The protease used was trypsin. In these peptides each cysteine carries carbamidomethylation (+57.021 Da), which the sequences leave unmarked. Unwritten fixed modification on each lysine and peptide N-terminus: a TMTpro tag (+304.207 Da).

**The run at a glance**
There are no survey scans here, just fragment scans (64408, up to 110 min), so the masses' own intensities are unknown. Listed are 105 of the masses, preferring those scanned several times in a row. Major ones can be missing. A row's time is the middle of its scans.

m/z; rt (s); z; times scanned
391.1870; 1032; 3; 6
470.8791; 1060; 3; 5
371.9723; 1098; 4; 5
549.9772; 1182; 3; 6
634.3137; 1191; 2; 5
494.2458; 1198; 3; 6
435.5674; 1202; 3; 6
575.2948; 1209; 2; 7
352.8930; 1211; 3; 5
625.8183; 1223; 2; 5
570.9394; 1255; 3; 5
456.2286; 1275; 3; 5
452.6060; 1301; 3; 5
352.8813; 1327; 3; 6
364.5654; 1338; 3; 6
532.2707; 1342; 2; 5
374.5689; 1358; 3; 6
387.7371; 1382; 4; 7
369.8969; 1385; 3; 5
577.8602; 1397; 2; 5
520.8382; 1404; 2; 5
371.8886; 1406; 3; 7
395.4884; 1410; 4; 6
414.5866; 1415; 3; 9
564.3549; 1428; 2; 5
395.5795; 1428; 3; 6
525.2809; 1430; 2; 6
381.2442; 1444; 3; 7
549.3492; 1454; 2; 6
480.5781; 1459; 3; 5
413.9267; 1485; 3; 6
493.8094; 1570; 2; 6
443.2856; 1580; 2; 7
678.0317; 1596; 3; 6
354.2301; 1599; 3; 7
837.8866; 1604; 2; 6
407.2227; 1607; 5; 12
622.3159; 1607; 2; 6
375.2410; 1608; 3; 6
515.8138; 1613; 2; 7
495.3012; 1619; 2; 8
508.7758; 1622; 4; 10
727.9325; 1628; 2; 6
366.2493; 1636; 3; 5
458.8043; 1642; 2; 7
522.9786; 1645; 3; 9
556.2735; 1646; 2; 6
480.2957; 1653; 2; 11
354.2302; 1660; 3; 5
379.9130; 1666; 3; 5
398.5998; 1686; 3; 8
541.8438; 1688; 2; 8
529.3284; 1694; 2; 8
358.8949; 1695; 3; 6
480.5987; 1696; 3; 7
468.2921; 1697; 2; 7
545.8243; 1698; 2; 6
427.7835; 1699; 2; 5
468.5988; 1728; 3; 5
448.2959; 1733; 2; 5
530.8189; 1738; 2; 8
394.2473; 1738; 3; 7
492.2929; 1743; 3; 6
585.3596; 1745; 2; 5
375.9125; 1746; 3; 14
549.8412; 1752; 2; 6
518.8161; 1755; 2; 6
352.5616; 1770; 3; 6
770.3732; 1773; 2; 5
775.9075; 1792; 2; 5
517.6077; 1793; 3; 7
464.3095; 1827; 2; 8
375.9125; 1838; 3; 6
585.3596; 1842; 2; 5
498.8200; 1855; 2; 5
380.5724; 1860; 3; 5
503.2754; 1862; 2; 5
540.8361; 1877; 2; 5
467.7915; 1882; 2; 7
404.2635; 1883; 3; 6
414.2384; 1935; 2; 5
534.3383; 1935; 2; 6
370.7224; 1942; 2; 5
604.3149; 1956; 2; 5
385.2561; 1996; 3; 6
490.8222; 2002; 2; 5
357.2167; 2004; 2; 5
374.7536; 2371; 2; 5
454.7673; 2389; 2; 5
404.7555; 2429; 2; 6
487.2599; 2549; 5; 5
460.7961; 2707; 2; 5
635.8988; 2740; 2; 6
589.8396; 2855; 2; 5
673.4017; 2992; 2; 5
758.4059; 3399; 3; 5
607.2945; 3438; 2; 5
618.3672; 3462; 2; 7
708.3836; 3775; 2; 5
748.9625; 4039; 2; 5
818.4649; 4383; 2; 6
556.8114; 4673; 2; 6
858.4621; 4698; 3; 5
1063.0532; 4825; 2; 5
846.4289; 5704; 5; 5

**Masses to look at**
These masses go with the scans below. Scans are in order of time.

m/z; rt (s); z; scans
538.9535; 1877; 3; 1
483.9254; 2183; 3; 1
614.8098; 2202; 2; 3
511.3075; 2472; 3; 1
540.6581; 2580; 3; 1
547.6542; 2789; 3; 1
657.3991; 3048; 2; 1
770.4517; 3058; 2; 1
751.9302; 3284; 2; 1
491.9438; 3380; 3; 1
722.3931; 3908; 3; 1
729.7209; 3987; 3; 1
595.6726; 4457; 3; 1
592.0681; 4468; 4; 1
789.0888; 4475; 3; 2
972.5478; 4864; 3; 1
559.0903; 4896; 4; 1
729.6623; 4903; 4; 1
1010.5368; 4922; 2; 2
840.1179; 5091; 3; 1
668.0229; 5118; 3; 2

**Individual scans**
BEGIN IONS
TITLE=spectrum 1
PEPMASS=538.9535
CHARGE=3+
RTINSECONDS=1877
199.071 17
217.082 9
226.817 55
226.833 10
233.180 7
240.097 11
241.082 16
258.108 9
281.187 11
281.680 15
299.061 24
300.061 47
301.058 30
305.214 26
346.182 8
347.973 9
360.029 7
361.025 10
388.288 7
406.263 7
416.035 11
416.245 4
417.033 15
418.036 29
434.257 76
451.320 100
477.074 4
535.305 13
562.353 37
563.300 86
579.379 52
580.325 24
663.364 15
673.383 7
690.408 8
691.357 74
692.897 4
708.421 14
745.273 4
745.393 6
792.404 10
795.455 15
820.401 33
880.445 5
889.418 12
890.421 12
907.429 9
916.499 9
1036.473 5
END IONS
Proposed sequence: EEQESEQK
Estimated probability: 0.99
Fragment annotation: 451.320 (y1); 579.379 (y2); 708.421 (y3); 795.455 (y4); 434.257 (b1); 563.300 (b2); 691.357 (b3); 820.401 (b4); 907.429 (b5); 1036.473 (b6); 562.353 (y2-NH3); 281.680 (y2-NH3 2+); 690.408 (y3-H2O); 889.418 (b5-H2O); 406.263 (a1); 535.305 (a2); 663.364 (a3); 792.404 (a4); 199.071 (ES-H2O internal); 217.082 (ES internal); 240.097 (EQ-H2O internal); 258.108 (EQ internal); 305.214 (whole tag); 890.421 (b5-H2O isotope)

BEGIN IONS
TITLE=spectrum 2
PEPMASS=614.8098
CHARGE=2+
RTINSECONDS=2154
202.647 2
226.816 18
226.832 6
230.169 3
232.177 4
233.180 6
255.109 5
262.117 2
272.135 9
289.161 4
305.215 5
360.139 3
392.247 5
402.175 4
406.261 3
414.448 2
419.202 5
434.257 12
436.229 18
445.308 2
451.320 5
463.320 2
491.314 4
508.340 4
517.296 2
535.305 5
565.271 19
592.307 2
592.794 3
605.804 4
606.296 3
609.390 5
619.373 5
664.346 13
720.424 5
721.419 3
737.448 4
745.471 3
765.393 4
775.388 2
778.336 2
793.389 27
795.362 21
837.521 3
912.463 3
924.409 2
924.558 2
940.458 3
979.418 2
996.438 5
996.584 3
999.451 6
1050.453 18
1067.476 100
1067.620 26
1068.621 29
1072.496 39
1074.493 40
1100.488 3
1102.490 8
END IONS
Proposed sequence: ETEEFNR
Estimated probability: 0.99
Fragment annotation: 289.161 (y2); 436.229 (y3); 565.271 (y4); 795.362 (y6); 434.257 (b1); 535.305 (b2); 664.346 (b3); 793.389 (b4); 940.458 (b5); 272.135 (y2-NH3); 419.202 (y3-NH3); 778.336 (y6-NH3); 517.296 (b2-H2O); 406.261 (a1); 765.393 (a4); 912.463 (a5); 605.804 (precursor-H2O 2+); 606.296 (precursor-NH3 2+); 360.139 (TEE internal); 305.215 (whole tag)

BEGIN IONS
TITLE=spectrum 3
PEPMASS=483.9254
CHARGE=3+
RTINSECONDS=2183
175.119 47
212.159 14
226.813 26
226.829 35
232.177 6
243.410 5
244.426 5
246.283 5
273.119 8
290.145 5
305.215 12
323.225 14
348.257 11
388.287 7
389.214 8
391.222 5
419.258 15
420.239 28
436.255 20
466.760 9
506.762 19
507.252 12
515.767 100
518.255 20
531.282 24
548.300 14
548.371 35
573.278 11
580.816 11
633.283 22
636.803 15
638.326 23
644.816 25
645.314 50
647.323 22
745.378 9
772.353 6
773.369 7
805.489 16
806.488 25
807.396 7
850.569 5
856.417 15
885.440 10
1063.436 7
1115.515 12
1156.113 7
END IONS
Proposed sequence: N[Deamidated]QLRDEVDR
Estimated probability: 0.95
Fragment annotation: 175.119 (y1); 290.145 (y2); 389.214 (y3); 518.255 (y4); 633.283 (y5); 515.767 (y8 2+); 420.239 (b1); 548.300 (b2); 466.760 (b5 2+); 531.282 (b6 2+); 580.816 (b7 2+); 638.326 (b8 2+); 273.119 (y2-NH3); 772.353 (y6-NH3); 885.440 (y7-NH3); 506.762 (y8-H2O 2+); 507.252 (y8-NH3 2+); 305.215 (whole tag)

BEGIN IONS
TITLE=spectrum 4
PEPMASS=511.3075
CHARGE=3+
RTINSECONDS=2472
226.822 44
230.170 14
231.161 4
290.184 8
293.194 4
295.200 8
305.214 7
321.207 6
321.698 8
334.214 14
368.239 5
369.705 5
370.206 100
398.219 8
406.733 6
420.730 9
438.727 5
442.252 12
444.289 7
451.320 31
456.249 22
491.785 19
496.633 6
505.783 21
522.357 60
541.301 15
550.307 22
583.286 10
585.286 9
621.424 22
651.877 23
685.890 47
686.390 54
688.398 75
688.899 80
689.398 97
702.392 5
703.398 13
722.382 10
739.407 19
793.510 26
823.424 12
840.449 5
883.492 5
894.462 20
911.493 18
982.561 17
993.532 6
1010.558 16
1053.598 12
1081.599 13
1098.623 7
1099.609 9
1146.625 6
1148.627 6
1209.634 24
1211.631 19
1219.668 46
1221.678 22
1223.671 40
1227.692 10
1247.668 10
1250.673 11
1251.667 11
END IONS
Proposed sequence: RYDTAVAK
Estimated probability: 0.99
Fragment annotation: 451.320 (y1); 522.357 (y2); 621.424 (y3); 793.510 (y5); 231.161 (b1 2+); 739.407 (b3); 370.206 (b3 2+); 840.449 (b4); 420.730 (b4 2+); 911.493 (b5); 456.249 (b5 2+); 1010.558 (b6); 505.783 (b6 2+); 1081.599 (b7); 541.301 (b7 2+); 1053.598 (y7-H2O); 722.382 (b3-NH3); 823.424 (b4-NH3); 894.462 (b5-NH3); 993.532 (b6-NH3); 883.492 (a5); 982.561 (a6); 305.214 (whole tag)

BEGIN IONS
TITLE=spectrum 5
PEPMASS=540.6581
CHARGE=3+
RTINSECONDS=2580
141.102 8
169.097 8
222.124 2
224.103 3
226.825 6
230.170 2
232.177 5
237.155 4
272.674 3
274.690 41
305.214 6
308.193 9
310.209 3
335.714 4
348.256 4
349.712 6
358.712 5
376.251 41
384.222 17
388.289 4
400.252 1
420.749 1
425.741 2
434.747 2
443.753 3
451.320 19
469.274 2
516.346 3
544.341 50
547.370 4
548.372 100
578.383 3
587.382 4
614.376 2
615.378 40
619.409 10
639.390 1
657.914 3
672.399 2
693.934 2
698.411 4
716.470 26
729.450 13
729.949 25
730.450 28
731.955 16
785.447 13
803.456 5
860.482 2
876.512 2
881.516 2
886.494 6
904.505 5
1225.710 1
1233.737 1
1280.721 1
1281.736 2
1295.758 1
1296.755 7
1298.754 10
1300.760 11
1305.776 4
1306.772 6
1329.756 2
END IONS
Proposed sequence: APAATSTPAPK
Estimated probability: 0.99
Fragment annotation: 451.320 (y1); 548.372 (y2); 274.690 (y2 2+); 619.409 (y3); 310.209 (y3 2+); 376.251 (b1); 544.341 (b3); 615.378 (b4); 803.456 (b6); 904.505 (b7); 400.252 (y5-H2O 2+); 698.411 (b5-H2O); 785.447 (b6-H2O); 886.494 (b7-H2O); 348.256 (a1); 516.346 (a3); 587.382 (a4); 876.512 (a7); 141.102 (PA-CO internal); 169.097 (PA internal); 305.214 (whole tag)

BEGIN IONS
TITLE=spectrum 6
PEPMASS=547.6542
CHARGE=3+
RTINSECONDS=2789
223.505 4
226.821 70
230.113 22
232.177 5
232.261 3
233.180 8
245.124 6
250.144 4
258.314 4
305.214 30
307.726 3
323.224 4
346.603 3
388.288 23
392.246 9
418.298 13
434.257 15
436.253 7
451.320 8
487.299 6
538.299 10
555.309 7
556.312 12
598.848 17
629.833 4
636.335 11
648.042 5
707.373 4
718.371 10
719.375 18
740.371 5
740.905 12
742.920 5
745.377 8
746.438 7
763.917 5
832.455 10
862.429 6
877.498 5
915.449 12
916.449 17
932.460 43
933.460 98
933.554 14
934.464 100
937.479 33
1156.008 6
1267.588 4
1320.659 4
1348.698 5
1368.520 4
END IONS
Proposed sequence: no confident match

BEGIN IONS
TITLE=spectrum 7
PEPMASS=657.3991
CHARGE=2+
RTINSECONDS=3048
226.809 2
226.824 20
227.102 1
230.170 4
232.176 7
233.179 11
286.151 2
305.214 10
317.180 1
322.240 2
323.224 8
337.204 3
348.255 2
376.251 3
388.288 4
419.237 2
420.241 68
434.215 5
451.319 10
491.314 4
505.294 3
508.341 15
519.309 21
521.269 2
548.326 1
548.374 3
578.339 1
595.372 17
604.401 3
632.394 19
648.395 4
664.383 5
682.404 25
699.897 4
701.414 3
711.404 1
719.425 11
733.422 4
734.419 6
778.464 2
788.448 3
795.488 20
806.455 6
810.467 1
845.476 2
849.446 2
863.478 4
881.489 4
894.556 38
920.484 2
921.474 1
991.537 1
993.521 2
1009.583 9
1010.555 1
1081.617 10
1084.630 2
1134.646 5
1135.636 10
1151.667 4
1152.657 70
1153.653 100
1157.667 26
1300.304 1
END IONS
Proposed sequence: N[Deamidated]VLSSGK
Estimated probability: 0.99
Fragment annotation: 451.319 (y1); 508.341 (y2); 595.372 (y3); 682.404 (y4); 795.488 (y5); 894.556 (y6); 420.241 (b1); 519.309 (b2); 632.394 (b3); 719.425 (b4); 806.455 (b5); 863.478 (b6); 778.464 (y5-NH3); 701.414 (b4-H2O); 788.448 (b5-H2O); 491.314 (a2); 604.401 (a3); 648.395 (precursor-H2O 2+); 305.214 (whole tag)

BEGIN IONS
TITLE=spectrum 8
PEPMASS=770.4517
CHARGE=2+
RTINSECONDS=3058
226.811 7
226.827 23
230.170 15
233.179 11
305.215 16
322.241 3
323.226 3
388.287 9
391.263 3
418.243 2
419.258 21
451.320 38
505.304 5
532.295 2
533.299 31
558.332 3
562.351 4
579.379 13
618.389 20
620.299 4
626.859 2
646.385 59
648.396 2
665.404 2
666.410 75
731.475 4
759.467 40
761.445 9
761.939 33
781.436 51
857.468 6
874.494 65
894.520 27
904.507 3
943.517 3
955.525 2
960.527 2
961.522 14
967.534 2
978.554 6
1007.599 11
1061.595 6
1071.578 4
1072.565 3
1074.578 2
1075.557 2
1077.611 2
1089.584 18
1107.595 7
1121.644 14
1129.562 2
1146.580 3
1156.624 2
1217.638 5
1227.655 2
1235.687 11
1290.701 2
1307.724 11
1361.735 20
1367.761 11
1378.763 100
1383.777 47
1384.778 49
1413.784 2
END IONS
Proposed sequence: NNLIDSQK
Estimated probability: 0.99
Fragment annotation: 451.320 (y1); 579.379 (y2); 666.410 (y3); 781.436 (y4); 894.520 (y5); 1007.599 (y6); 1121.644 (y7); 419.258 (b1); 533.299 (b2); 646.385 (b3); 759.467 (b4); 874.494 (b5); 961.522 (b6); 1089.584 (b7); 562.351 (y2-NH3); 648.396 (y3-H2O); 857.468 (b5-NH3); 943.517 (b6-H2O); 1071.578 (b7-H2O); 1072.565 (b7-NH3); 391.263 (a1); 505.304 (a2); 618.389 (a3); 731.475 (a4); 1061.595 (a7); 761.445 (precursor-H2O 2+); 761.939 (precursor-NH3 2+); 305.215 (whole tag)

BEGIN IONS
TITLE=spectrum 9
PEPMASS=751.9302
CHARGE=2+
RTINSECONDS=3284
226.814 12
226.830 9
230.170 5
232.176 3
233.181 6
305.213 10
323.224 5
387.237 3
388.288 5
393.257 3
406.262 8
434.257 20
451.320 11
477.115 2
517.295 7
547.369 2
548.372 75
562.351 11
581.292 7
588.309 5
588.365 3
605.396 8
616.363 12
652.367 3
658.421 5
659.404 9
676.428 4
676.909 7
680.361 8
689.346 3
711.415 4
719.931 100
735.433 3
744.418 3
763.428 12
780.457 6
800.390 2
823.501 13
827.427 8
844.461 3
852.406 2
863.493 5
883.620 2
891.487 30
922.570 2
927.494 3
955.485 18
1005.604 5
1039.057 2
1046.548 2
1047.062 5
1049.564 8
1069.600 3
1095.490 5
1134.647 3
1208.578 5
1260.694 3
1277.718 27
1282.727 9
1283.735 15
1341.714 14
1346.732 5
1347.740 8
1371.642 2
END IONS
Proposed sequence: EM[Oxidation]VFQPK
Estimated probability: 0.99
Fragment annotation: 451.320 (y1); 548.372 (y2); 676.428 (y3); 823.501 (y4); 922.570 (y5); 1069.600 (y6); 434.257 (b1); 581.292 (b2); 680.361 (b3); 827.427 (b4); 955.485 (b5); 658.421 (y3-H2O); 659.404 (y3-NH3); 1005.604 (y6-CH4SO); 517.295 (b2-CH4SO); 616.363 (b3-CH4SO); 763.428 (b4-CH4SO); 891.487 (b5-CH4SO); 406.262 (a1); 652.367 (a3); 927.494 (a5); 719.931 (precursor-CH4SO 2+); 305.213 (whole tag)

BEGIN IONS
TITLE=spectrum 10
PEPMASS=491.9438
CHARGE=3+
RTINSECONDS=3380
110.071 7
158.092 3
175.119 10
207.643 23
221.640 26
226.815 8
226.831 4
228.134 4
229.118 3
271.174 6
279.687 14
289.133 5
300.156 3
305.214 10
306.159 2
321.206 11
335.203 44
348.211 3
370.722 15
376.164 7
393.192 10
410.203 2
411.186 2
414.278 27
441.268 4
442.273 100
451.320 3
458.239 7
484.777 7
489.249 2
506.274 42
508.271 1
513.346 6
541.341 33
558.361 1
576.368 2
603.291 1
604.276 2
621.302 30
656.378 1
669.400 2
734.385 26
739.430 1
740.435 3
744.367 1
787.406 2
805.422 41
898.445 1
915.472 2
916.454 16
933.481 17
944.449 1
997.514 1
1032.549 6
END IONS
Proposed sequence: HVQALDLSMR
Estimated probability: 0.99
Fragment annotation: 175.119 (y1); 306.159 (y2); 393.192 (y3); 506.274 (y4); 621.302 (y5); 734.385 (y6); 805.422 (y7); 933.481 (y8); 1032.549 (y9); 442.273 (b1); 221.640 (b1 2+); 541.341 (b2); 271.174 (b2 2+); 669.400 (b3); 335.203 (b3 2+); 740.435 (b4); 370.722 (b4 2+); 484.777 (b6 2+); 158.092 (y1-NH3); 289.133 (y2-NH3); 376.164 (y3-NH3); 489.249 (y4-NH3); 603.291 (y5-H2O); 604.276 (y5-NH3); 787.406 (y7-H2O); 915.472 (y8-H2O); 916.454 (y8-NH3); 458.239 (y8-H2O 2+); 414.278 (a1); 513.346 (a2); 228.134 (VQ internal); 229.118 (LD internal); 300.156 (ALD internal); 110.071 (immonium H); 305.214 (whole tag)

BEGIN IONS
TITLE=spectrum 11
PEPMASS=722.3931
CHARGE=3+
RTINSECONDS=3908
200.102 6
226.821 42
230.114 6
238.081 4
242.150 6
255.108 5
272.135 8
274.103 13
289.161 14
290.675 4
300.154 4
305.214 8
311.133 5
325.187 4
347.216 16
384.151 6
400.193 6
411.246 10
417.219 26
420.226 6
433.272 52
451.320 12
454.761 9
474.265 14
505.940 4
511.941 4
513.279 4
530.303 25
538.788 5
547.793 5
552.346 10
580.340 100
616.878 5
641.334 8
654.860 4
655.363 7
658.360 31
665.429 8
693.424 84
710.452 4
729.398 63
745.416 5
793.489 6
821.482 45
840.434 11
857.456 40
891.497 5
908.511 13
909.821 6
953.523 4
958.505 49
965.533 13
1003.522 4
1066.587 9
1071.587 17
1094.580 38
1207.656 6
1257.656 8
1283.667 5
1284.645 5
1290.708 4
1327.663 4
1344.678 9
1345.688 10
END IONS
Proposed sequence: QFLQSGELTQAQLQNR
Estimated probability: 0.99
Fragment annotation: 289.161 (y2); 417.219 (y3); 530.303 (y4); 658.360 (y5); 729.398 (y6); 857.456 (y7); 958.505 (y8); 1071.587 (y9); 1257.656 (y11); 1344.678 (y12); 433.272 (b1); 580.340 (b2); 693.424 (b3); 821.482 (b4); 908.511 (b5); 965.533 (b6); 1094.580 (b7); 1207.656 (b8); 272.135 (y2-NH3); 400.193 (y3-NH3); 513.279 (y4-NH3); 641.334 (y5-NH3); 840.434 (y7-NH3); 1327.663 (y12-NH3); 1290.708 (b9-H2O); 552.346 (a2); 665.429 (a3); 793.489 (a4); 1066.587 (a7); 200.102 (QA internal); 230.114 (TQ internal); 242.150 (LQ internal); 274.103 (SGE internal); 300.154 (GEL internal); 305.214 (whole tag); 1345.688 (y12 isotope)

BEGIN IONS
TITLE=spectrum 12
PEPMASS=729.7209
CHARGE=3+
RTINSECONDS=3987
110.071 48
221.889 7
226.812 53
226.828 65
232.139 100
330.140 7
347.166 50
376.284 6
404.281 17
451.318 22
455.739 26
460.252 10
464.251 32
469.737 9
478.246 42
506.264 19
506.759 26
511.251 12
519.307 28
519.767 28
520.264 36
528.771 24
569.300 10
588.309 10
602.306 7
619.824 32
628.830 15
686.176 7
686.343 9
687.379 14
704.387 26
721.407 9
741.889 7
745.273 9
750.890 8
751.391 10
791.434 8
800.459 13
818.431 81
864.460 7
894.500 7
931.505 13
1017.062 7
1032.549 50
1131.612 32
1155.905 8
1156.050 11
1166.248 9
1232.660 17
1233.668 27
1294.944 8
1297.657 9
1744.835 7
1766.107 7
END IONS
Proposed sequence: VDANNHTVTMLVQIN[Deamidated]GR
Estimated probability: 0.99
Fragment annotation: 232.139 (y2); 347.166 (y3); 460.252 (y4); 588.309 (y5); 687.379 (y6); 800.459 (y7); 931.505 (y8); 1032.549 (y9); 1131.612 (y10); 1232.660 (y11); 404.281 (b1); 519.307 (b2); 704.387 (b4); 818.431 (b5); 478.246 (b6 2+); 528.771 (b7 2+); 628.830 (b9 2+); 750.890 (b11 2+); 864.460 (b13 2+); 330.140 (y3-NH3); 469.737 (b6-NH3 2+); 519.767 (b7-H2O 2+); 520.264 (b7-NH3 2+); 569.300 (b8-H2O 2+); 619.824 (b9-H2O 2+); 741.889 (b11-H2O 2+); 376.284 (a1); 110.071 (immonium H); 751.391 (b11 2+ isotope)

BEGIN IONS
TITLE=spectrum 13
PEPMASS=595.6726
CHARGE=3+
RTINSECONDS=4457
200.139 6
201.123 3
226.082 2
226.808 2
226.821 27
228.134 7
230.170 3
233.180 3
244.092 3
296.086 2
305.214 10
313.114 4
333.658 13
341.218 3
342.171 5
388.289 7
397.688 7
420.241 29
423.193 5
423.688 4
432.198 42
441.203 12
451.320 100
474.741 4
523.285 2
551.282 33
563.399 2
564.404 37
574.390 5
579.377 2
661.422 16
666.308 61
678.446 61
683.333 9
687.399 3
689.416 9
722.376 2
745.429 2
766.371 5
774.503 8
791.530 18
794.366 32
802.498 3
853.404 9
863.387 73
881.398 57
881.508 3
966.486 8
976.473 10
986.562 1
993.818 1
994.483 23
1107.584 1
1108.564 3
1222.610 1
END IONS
Proposed sequence: DMDQSLINLK
Estimated probability: 0.99
Fragment annotation: 451.320 (y1); 564.404 (y2); 678.446 (y3); 791.530 (y4); 420.241 (b1); 551.282 (b2); 666.308 (b3); 794.366 (b4); 881.398 (b5); 994.483 (b6); 661.422 (y3-NH3); 774.503 (y4-NH3); 863.387 (b5-H2O); 976.473 (b6-H2O); 523.285 (a2); 766.371 (a4); 853.404 (a5); 966.486 (a6); 200.139 (IN-CO internal); 201.123 (SL internal); 228.134 (IN internal); 244.092 (DQ internal); 341.218 (LIN internal); 305.214 (whole tag)

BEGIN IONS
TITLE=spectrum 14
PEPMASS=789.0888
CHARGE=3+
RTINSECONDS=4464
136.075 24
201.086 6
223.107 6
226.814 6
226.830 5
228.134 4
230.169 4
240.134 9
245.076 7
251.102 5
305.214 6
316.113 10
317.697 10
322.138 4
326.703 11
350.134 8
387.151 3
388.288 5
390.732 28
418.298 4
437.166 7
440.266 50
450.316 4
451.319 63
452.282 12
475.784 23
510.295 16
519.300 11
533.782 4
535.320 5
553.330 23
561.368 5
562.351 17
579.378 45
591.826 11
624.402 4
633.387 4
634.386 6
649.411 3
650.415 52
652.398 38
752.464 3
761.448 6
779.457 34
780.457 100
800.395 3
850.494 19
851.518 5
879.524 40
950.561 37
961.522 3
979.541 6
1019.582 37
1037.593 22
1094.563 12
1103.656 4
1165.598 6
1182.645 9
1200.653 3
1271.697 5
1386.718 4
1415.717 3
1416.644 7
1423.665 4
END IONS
Proposed sequence: FTVQVASYADEAEAQK
Estimated probability: 0.99
Fragment annotation: 451.319 (y1); 579.378 (y2); 650.415 (y3); 779.457 (y4); 850.494 (y5); 979.541 (y6); 1094.563 (y7); 1165.598 (y8); 452.282 (b1); 553.330 (b2); 652.398 (b3); 780.457 (b4); 879.524 (b5); 950.561 (b6); 1037.593 (b7); 1200.653 (b8); 1271.697 (b9); 1386.718 (b10); 561.368 (y2-H2O); 562.351 (y2-NH3); 633.387 (y3-NH3); 761.448 (y4-H2O); 961.522 (y6-H2O); 535.320 (b2-H2O); 634.386 (b3-H2O); 1019.582 (b7-H2O); 1182.645 (b8-H2O); 624.402 (a3); 752.464 (a4); 201.086 (EA internal); 223.107 (SY-CO internal); 228.134 (VQ internal); 245.076 (DE internal); 251.102 (SY internal); 316.113 (ADE internal); 322.138 (ASY internal); 350.134 (YAD internal); 387.151 (ADEA internal); 437.166 (SYAD internal); 136.075 (immonium Y); 305.214 (whole tag)

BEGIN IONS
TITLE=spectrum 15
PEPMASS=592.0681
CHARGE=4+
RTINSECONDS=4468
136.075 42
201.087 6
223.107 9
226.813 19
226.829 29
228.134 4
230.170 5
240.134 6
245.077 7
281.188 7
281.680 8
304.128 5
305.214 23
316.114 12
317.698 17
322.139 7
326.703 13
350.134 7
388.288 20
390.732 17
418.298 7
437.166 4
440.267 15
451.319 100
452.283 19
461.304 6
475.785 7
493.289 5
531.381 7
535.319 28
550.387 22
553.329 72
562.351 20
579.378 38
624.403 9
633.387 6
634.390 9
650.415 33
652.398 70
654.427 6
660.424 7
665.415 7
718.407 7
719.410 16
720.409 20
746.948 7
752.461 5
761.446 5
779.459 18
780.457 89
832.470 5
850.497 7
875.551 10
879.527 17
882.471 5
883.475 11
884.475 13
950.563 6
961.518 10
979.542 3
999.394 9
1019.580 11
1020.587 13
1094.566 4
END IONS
Same neutral mass as scan 14, at another charge and at about the same time. Recurring here: that scan's b6, y1, y2, y3, y4, y5, y6 and y7.
Proposed sequence: FTVQVASYADEAEAQK
Estimated probability: 0.99
Fragment annotation: 451.319 (y1); 579.378 (y2); 650.415 (y3); 779.459 (y4); 850.497 (y5); 979.542 (y6); 1094.566 (y7); 452.283 (b1); 553.329 (b2); 652.398 (b3); 780.457 (b4); 879.527 (b5); 950.563 (b6); 562.351 (y2-NH3); 281.680 (y2-NH3 2+); 633.387 (y3-NH3); 761.446 (y4-H2O); 535.319 (b2-H2O); 634.390 (b3-H2O); 1019.580 (b7-H2O); 624.403 (a3); 752.461 (a4); 201.087 (EA internal); 228.134 (VQ internal); 245.077 (DE internal); 304.128 (ASY-H2O internal); 316.114 (ADE internal); 322.139 (ASY internal); 350.134 (YAD internal); 437.166 (SYAD internal); 136.075 (immonium Y); 305.214 (whole tag); 1020.587 (b7-H2O isotope)

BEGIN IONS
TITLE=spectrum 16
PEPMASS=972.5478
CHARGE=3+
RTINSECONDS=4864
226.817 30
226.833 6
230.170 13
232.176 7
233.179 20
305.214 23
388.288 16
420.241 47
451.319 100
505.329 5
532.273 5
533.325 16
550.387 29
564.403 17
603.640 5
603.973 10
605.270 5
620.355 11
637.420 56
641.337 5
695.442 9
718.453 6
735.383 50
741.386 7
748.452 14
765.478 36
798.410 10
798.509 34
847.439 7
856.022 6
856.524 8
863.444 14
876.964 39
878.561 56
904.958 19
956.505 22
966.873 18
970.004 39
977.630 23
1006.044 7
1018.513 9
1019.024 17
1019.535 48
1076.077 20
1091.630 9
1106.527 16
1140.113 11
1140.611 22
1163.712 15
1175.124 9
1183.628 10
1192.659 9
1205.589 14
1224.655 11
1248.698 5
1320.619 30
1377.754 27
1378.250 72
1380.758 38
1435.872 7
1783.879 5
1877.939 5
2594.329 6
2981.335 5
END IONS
Proposed sequence: DISDQENVDKWVLQSVK
Estimated probability: 0.99
Fragment annotation: 451.319 (y1); 550.387 (y2); 637.420 (y3); 765.478 (y4); 878.561 (y5); 977.630 (y6); 1163.712 (y7); 798.509 (y8 2+); 856.022 (y9 2+); 1248.698 (y16 2+); 420.241 (b1); 533.325 (b2); 620.355 (b3); 735.383 (b4); 863.444 (b5); 1106.527 (b7); 1205.589 (b8); 1320.619 (b9); 876.964 (b10 2+); 970.004 (b11 2+); 1019.535 (b12 2+); 1076.077 (b13 2+); 1140.113 (b14 2+); 1183.628 (b15 2+); 748.452 (y4-NH3); 1224.655 (b16-NH3 2+); 505.329 (a2); 966.873 (precursor-NH3 3+); 718.453 (KWV internal); 305.214 (whole tag); 856.524 (y9 2+ isotope); 1140.611 (b14 2+ isotope)

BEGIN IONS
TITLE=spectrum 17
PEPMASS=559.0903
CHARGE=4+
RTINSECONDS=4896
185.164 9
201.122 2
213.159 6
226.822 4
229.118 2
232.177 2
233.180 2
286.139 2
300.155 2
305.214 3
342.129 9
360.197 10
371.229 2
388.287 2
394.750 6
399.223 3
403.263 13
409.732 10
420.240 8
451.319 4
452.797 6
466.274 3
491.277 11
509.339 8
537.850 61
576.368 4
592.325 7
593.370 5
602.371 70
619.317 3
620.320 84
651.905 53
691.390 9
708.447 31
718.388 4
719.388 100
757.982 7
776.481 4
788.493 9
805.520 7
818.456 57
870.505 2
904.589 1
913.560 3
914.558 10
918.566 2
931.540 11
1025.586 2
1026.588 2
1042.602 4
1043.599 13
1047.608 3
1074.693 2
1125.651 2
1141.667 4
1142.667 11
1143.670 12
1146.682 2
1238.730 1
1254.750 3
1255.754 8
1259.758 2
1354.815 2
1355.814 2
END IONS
Proposed sequence: DAEVVLVEGLVPTRK
Estimated probability: 0.99
Fragment annotation: 451.319 (y1); 805.520 (y4); 403.263 (y4 2+); 904.589 (y5); 452.797 (y5 2+); 509.339 (y6 2+); 1074.693 (y7); 537.850 (y7 2+); 602.371 (y8 2+); 651.905 (y9 2+); 708.447 (y10 2+); 757.982 (y11 2+); 420.240 (b1); 491.277 (b2); 620.320 (b3); 719.388 (b4); 818.456 (b5); 931.540 (b6); 788.493 (y4-NH3); 394.750 (y4-NH3 2+); 593.370 (y8-H2O 2+); 592.325 (a3); 691.390 (a4); 185.164 (VL-CO internal); 201.122 (EV-CO internal); 213.159 (VL internal); 229.118 (EV internal); 286.139 (VEG internal); 300.155 (AEV internal); 399.223 (AEVV internal); 305.214 (whole tag)

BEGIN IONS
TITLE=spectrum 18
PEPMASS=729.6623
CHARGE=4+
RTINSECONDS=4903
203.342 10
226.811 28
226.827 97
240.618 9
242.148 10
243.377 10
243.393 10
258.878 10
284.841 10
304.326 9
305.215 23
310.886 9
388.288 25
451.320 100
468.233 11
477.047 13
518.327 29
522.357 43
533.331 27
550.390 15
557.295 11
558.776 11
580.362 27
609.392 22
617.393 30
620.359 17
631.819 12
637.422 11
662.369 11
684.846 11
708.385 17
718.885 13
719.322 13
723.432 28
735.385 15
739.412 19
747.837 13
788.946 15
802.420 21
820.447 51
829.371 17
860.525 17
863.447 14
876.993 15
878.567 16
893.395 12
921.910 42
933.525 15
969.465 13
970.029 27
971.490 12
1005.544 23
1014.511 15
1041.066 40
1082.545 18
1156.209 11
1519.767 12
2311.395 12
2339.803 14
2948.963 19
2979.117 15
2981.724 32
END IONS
The same neutral mass as scan 16, in a different charge state. The peaks in common include scan 16's b2, b3, b4, b5, y1, y2, y3 and y5.
Proposed sequence: DISDQENVDKWVLQSVK
Estimated probability: 0.99
Fragment annotation: 451.320 (y1); 550.390 (y2); 637.422 (y3); 878.567 (y5); 533.331 (b2); 620.359 (b3); 735.385 (b4); 863.447 (b5); 305.215 (whole tag)

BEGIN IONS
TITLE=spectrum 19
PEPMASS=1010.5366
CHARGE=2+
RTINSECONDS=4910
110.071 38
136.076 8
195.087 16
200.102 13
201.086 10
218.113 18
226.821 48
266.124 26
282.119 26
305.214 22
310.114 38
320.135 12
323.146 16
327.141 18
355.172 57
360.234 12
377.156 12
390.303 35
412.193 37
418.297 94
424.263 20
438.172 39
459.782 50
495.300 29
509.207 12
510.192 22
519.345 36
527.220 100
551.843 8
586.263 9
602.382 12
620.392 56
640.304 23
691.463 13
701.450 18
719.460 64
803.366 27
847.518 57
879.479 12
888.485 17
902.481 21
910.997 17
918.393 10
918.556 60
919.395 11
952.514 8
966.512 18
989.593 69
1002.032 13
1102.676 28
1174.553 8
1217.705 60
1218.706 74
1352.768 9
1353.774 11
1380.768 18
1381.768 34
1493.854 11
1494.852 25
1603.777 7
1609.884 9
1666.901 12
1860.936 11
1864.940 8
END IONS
Proposed sequence: ITTVQAAIDYIN[Deamidated]GHQA
Estimated probability: 0.99
Fragment annotation: 218.113 (y2); 355.172 (y3); 412.193 (y4); 527.220 (y5); 640.304 (y6); 803.366 (y7); 918.393 (y8); 418.297 (b1); 519.345 (b2); 620.392 (b3); 719.460 (b4); 847.518 (b5); 918.556 (b6); 989.593 (b7); 1102.676 (b8); 1217.705 (b9); 1380.768 (b10); 1493.854 (b11); 200.102 (y2-H2O); 201.086 (y2-NH3); 510.192 (y5-NH3); 602.382 (b3-H2O); 701.450 (b4-H2O); 390.303 (a1); 691.463 (a4); 1352.768 (a10); 195.087 (GH internal); 266.124 (HQ internal); 310.114 (N[Deamidated]GH internal); 323.146 (GHQ internal); 438.172 (N[Deamidated]GHQ internal); 110.071 (immonium H); 136.076 (immonium Y); 305.214 (whole tag); 919.395 (y8 isotope); 1218.706 (b9 isotope); 1353.774 (a10 isotope)

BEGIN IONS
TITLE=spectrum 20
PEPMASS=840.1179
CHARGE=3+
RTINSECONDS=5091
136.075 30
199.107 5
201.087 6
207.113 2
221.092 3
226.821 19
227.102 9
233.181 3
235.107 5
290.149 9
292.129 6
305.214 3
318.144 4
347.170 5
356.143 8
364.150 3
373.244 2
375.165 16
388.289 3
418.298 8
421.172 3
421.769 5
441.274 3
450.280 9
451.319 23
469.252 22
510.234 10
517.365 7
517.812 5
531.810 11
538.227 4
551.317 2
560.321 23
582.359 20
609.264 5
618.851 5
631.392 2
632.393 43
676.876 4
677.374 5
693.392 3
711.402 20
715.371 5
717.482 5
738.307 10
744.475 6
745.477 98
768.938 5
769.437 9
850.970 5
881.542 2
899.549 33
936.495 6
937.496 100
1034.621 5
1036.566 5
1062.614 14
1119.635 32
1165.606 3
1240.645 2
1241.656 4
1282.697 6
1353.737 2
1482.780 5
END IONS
Proposed sequence: LVDLPGYGYAEVPEEMK
Estimated probability: 0.99
Fragment annotation: 451.319 (y1); 582.359 (y2); 711.402 (y3); 937.496 (y5); 469.252 (y5 2+); 1036.566 (y6); 1165.606 (y7); 418.298 (b1); 517.365 (b2); 632.393 (b3); 745.477 (b4); 899.549 (b6); 1062.614 (b7); 1119.635 (b8); 1282.697 (b9); 1353.737 (b10); 1482.780 (b11); 693.392 (y3-H2O); 881.542 (b6-H2O); 717.482 (a4); 1034.621 (a7); 199.107 (PE-CO internal); 201.087 (AE internal); 207.113 (YA-CO internal); 221.092 (GY internal); 227.102 (PE internal); 235.107 (YA internal); 292.129 (GYA internal); 318.144 (PGY internal); 356.143 (PEE internal); 364.150 (YAE internal); 375.165 (PGYG internal); 421.172 (GYAE internal); 538.227 (PGYGY internal); 609.264 (PGYGYA internal); 136.075 (immonium Y); 305.214 (whole tag)

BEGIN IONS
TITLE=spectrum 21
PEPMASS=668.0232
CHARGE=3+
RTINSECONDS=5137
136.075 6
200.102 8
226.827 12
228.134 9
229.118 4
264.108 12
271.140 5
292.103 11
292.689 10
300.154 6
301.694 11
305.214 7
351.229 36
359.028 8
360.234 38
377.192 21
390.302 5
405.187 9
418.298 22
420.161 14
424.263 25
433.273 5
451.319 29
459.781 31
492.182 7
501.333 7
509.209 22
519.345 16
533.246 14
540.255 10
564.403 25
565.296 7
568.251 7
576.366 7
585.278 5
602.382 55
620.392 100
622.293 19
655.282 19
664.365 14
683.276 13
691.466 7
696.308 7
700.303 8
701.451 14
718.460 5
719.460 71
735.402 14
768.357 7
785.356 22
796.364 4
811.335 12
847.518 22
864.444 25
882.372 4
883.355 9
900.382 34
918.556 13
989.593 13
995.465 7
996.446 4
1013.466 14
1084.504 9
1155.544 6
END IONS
Compared with scan 19, the neutral mass is about 18.01 Da lighter. The peaks in common include that scan's b1, b2, b3, b4, b5, b6 and b7. Moved by the same mass: that scan's y5 to 509.209, y6 to 622.293, y7 to 785.356, y8 to 900.382.
Proposed sequence: ITTVQAAIDYIN[Ammonia-loss]GHQA
Estimated probability: 0.70
Fragment annotation: 509.209 (y5); 622.293 (y6); 785.356 (y7); 900.382 (y8); 1013.466 (y9); 1084.504 (y10); 1155.544 (y11); 418.298 (b1); 519.345 (b2); 620.392 (b3); 719.460 (b4); 847.518 (b5); 918.556 (b6); 989.593 (b7); 200.102 (y2-H2O); 492.182 (y5-NH3); 882.372 (y8-H2O); 883.355 (y8-NH3); 995.465 (y9-H2O); 996.446 (y9-NH3); 501.333 (b2-H2O); 602.382 (b3-H2O); 701.451 (b4-H2O); 390.302 (a1); 691.466 (a4); 228.134 (VQ internal); 229.118 (ID internal); 271.140 (QAA internal); 292.103 (N[Ammonia-loss]GH internal); 300.154 (AID internal); 405.187 (IN[Ammonia-loss]GH internal); 420.161 (N[Ammonia-loss]GHQ internal); 136.075 (immonium Y); 305.214 (whole tag)

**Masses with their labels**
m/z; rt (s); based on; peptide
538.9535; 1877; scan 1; EEQESEQK
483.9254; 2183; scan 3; N[Deamidated]QLRDEVDR
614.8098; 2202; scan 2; ETEEFNR
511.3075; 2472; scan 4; RYDTAVAK
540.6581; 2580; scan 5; APAATSTPAPK
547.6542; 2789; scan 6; no label
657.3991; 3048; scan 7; N[Deamidated]VLSSGK
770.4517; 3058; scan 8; NNLIDSQK
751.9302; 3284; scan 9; EM[Oxidation]VFQPK
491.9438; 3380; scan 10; HVQALDLSMR
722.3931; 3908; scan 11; QFLQSGELTQAQLQNR
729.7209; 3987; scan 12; VDANNHTVTMLVQIN[Deamidated]GR
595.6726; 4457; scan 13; DMDQSLINLK
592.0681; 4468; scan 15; FTVQVASYADEAEAQK
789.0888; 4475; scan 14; FTVQVASYADEAEAQK
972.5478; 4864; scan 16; DISDQENVDKWVLQSVK
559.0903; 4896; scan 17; DAEVVLVEGLVPTRK
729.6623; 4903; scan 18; DISDQENVDKWVLQSVK
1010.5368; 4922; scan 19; ITTVQAAIDYIN[Deamidated]GHQA
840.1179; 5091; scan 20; LVDLPGYGYAEVPEEMK
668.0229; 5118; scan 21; ITTVQAAIDYIN[Ammonia-loss]GHQA (uncertain)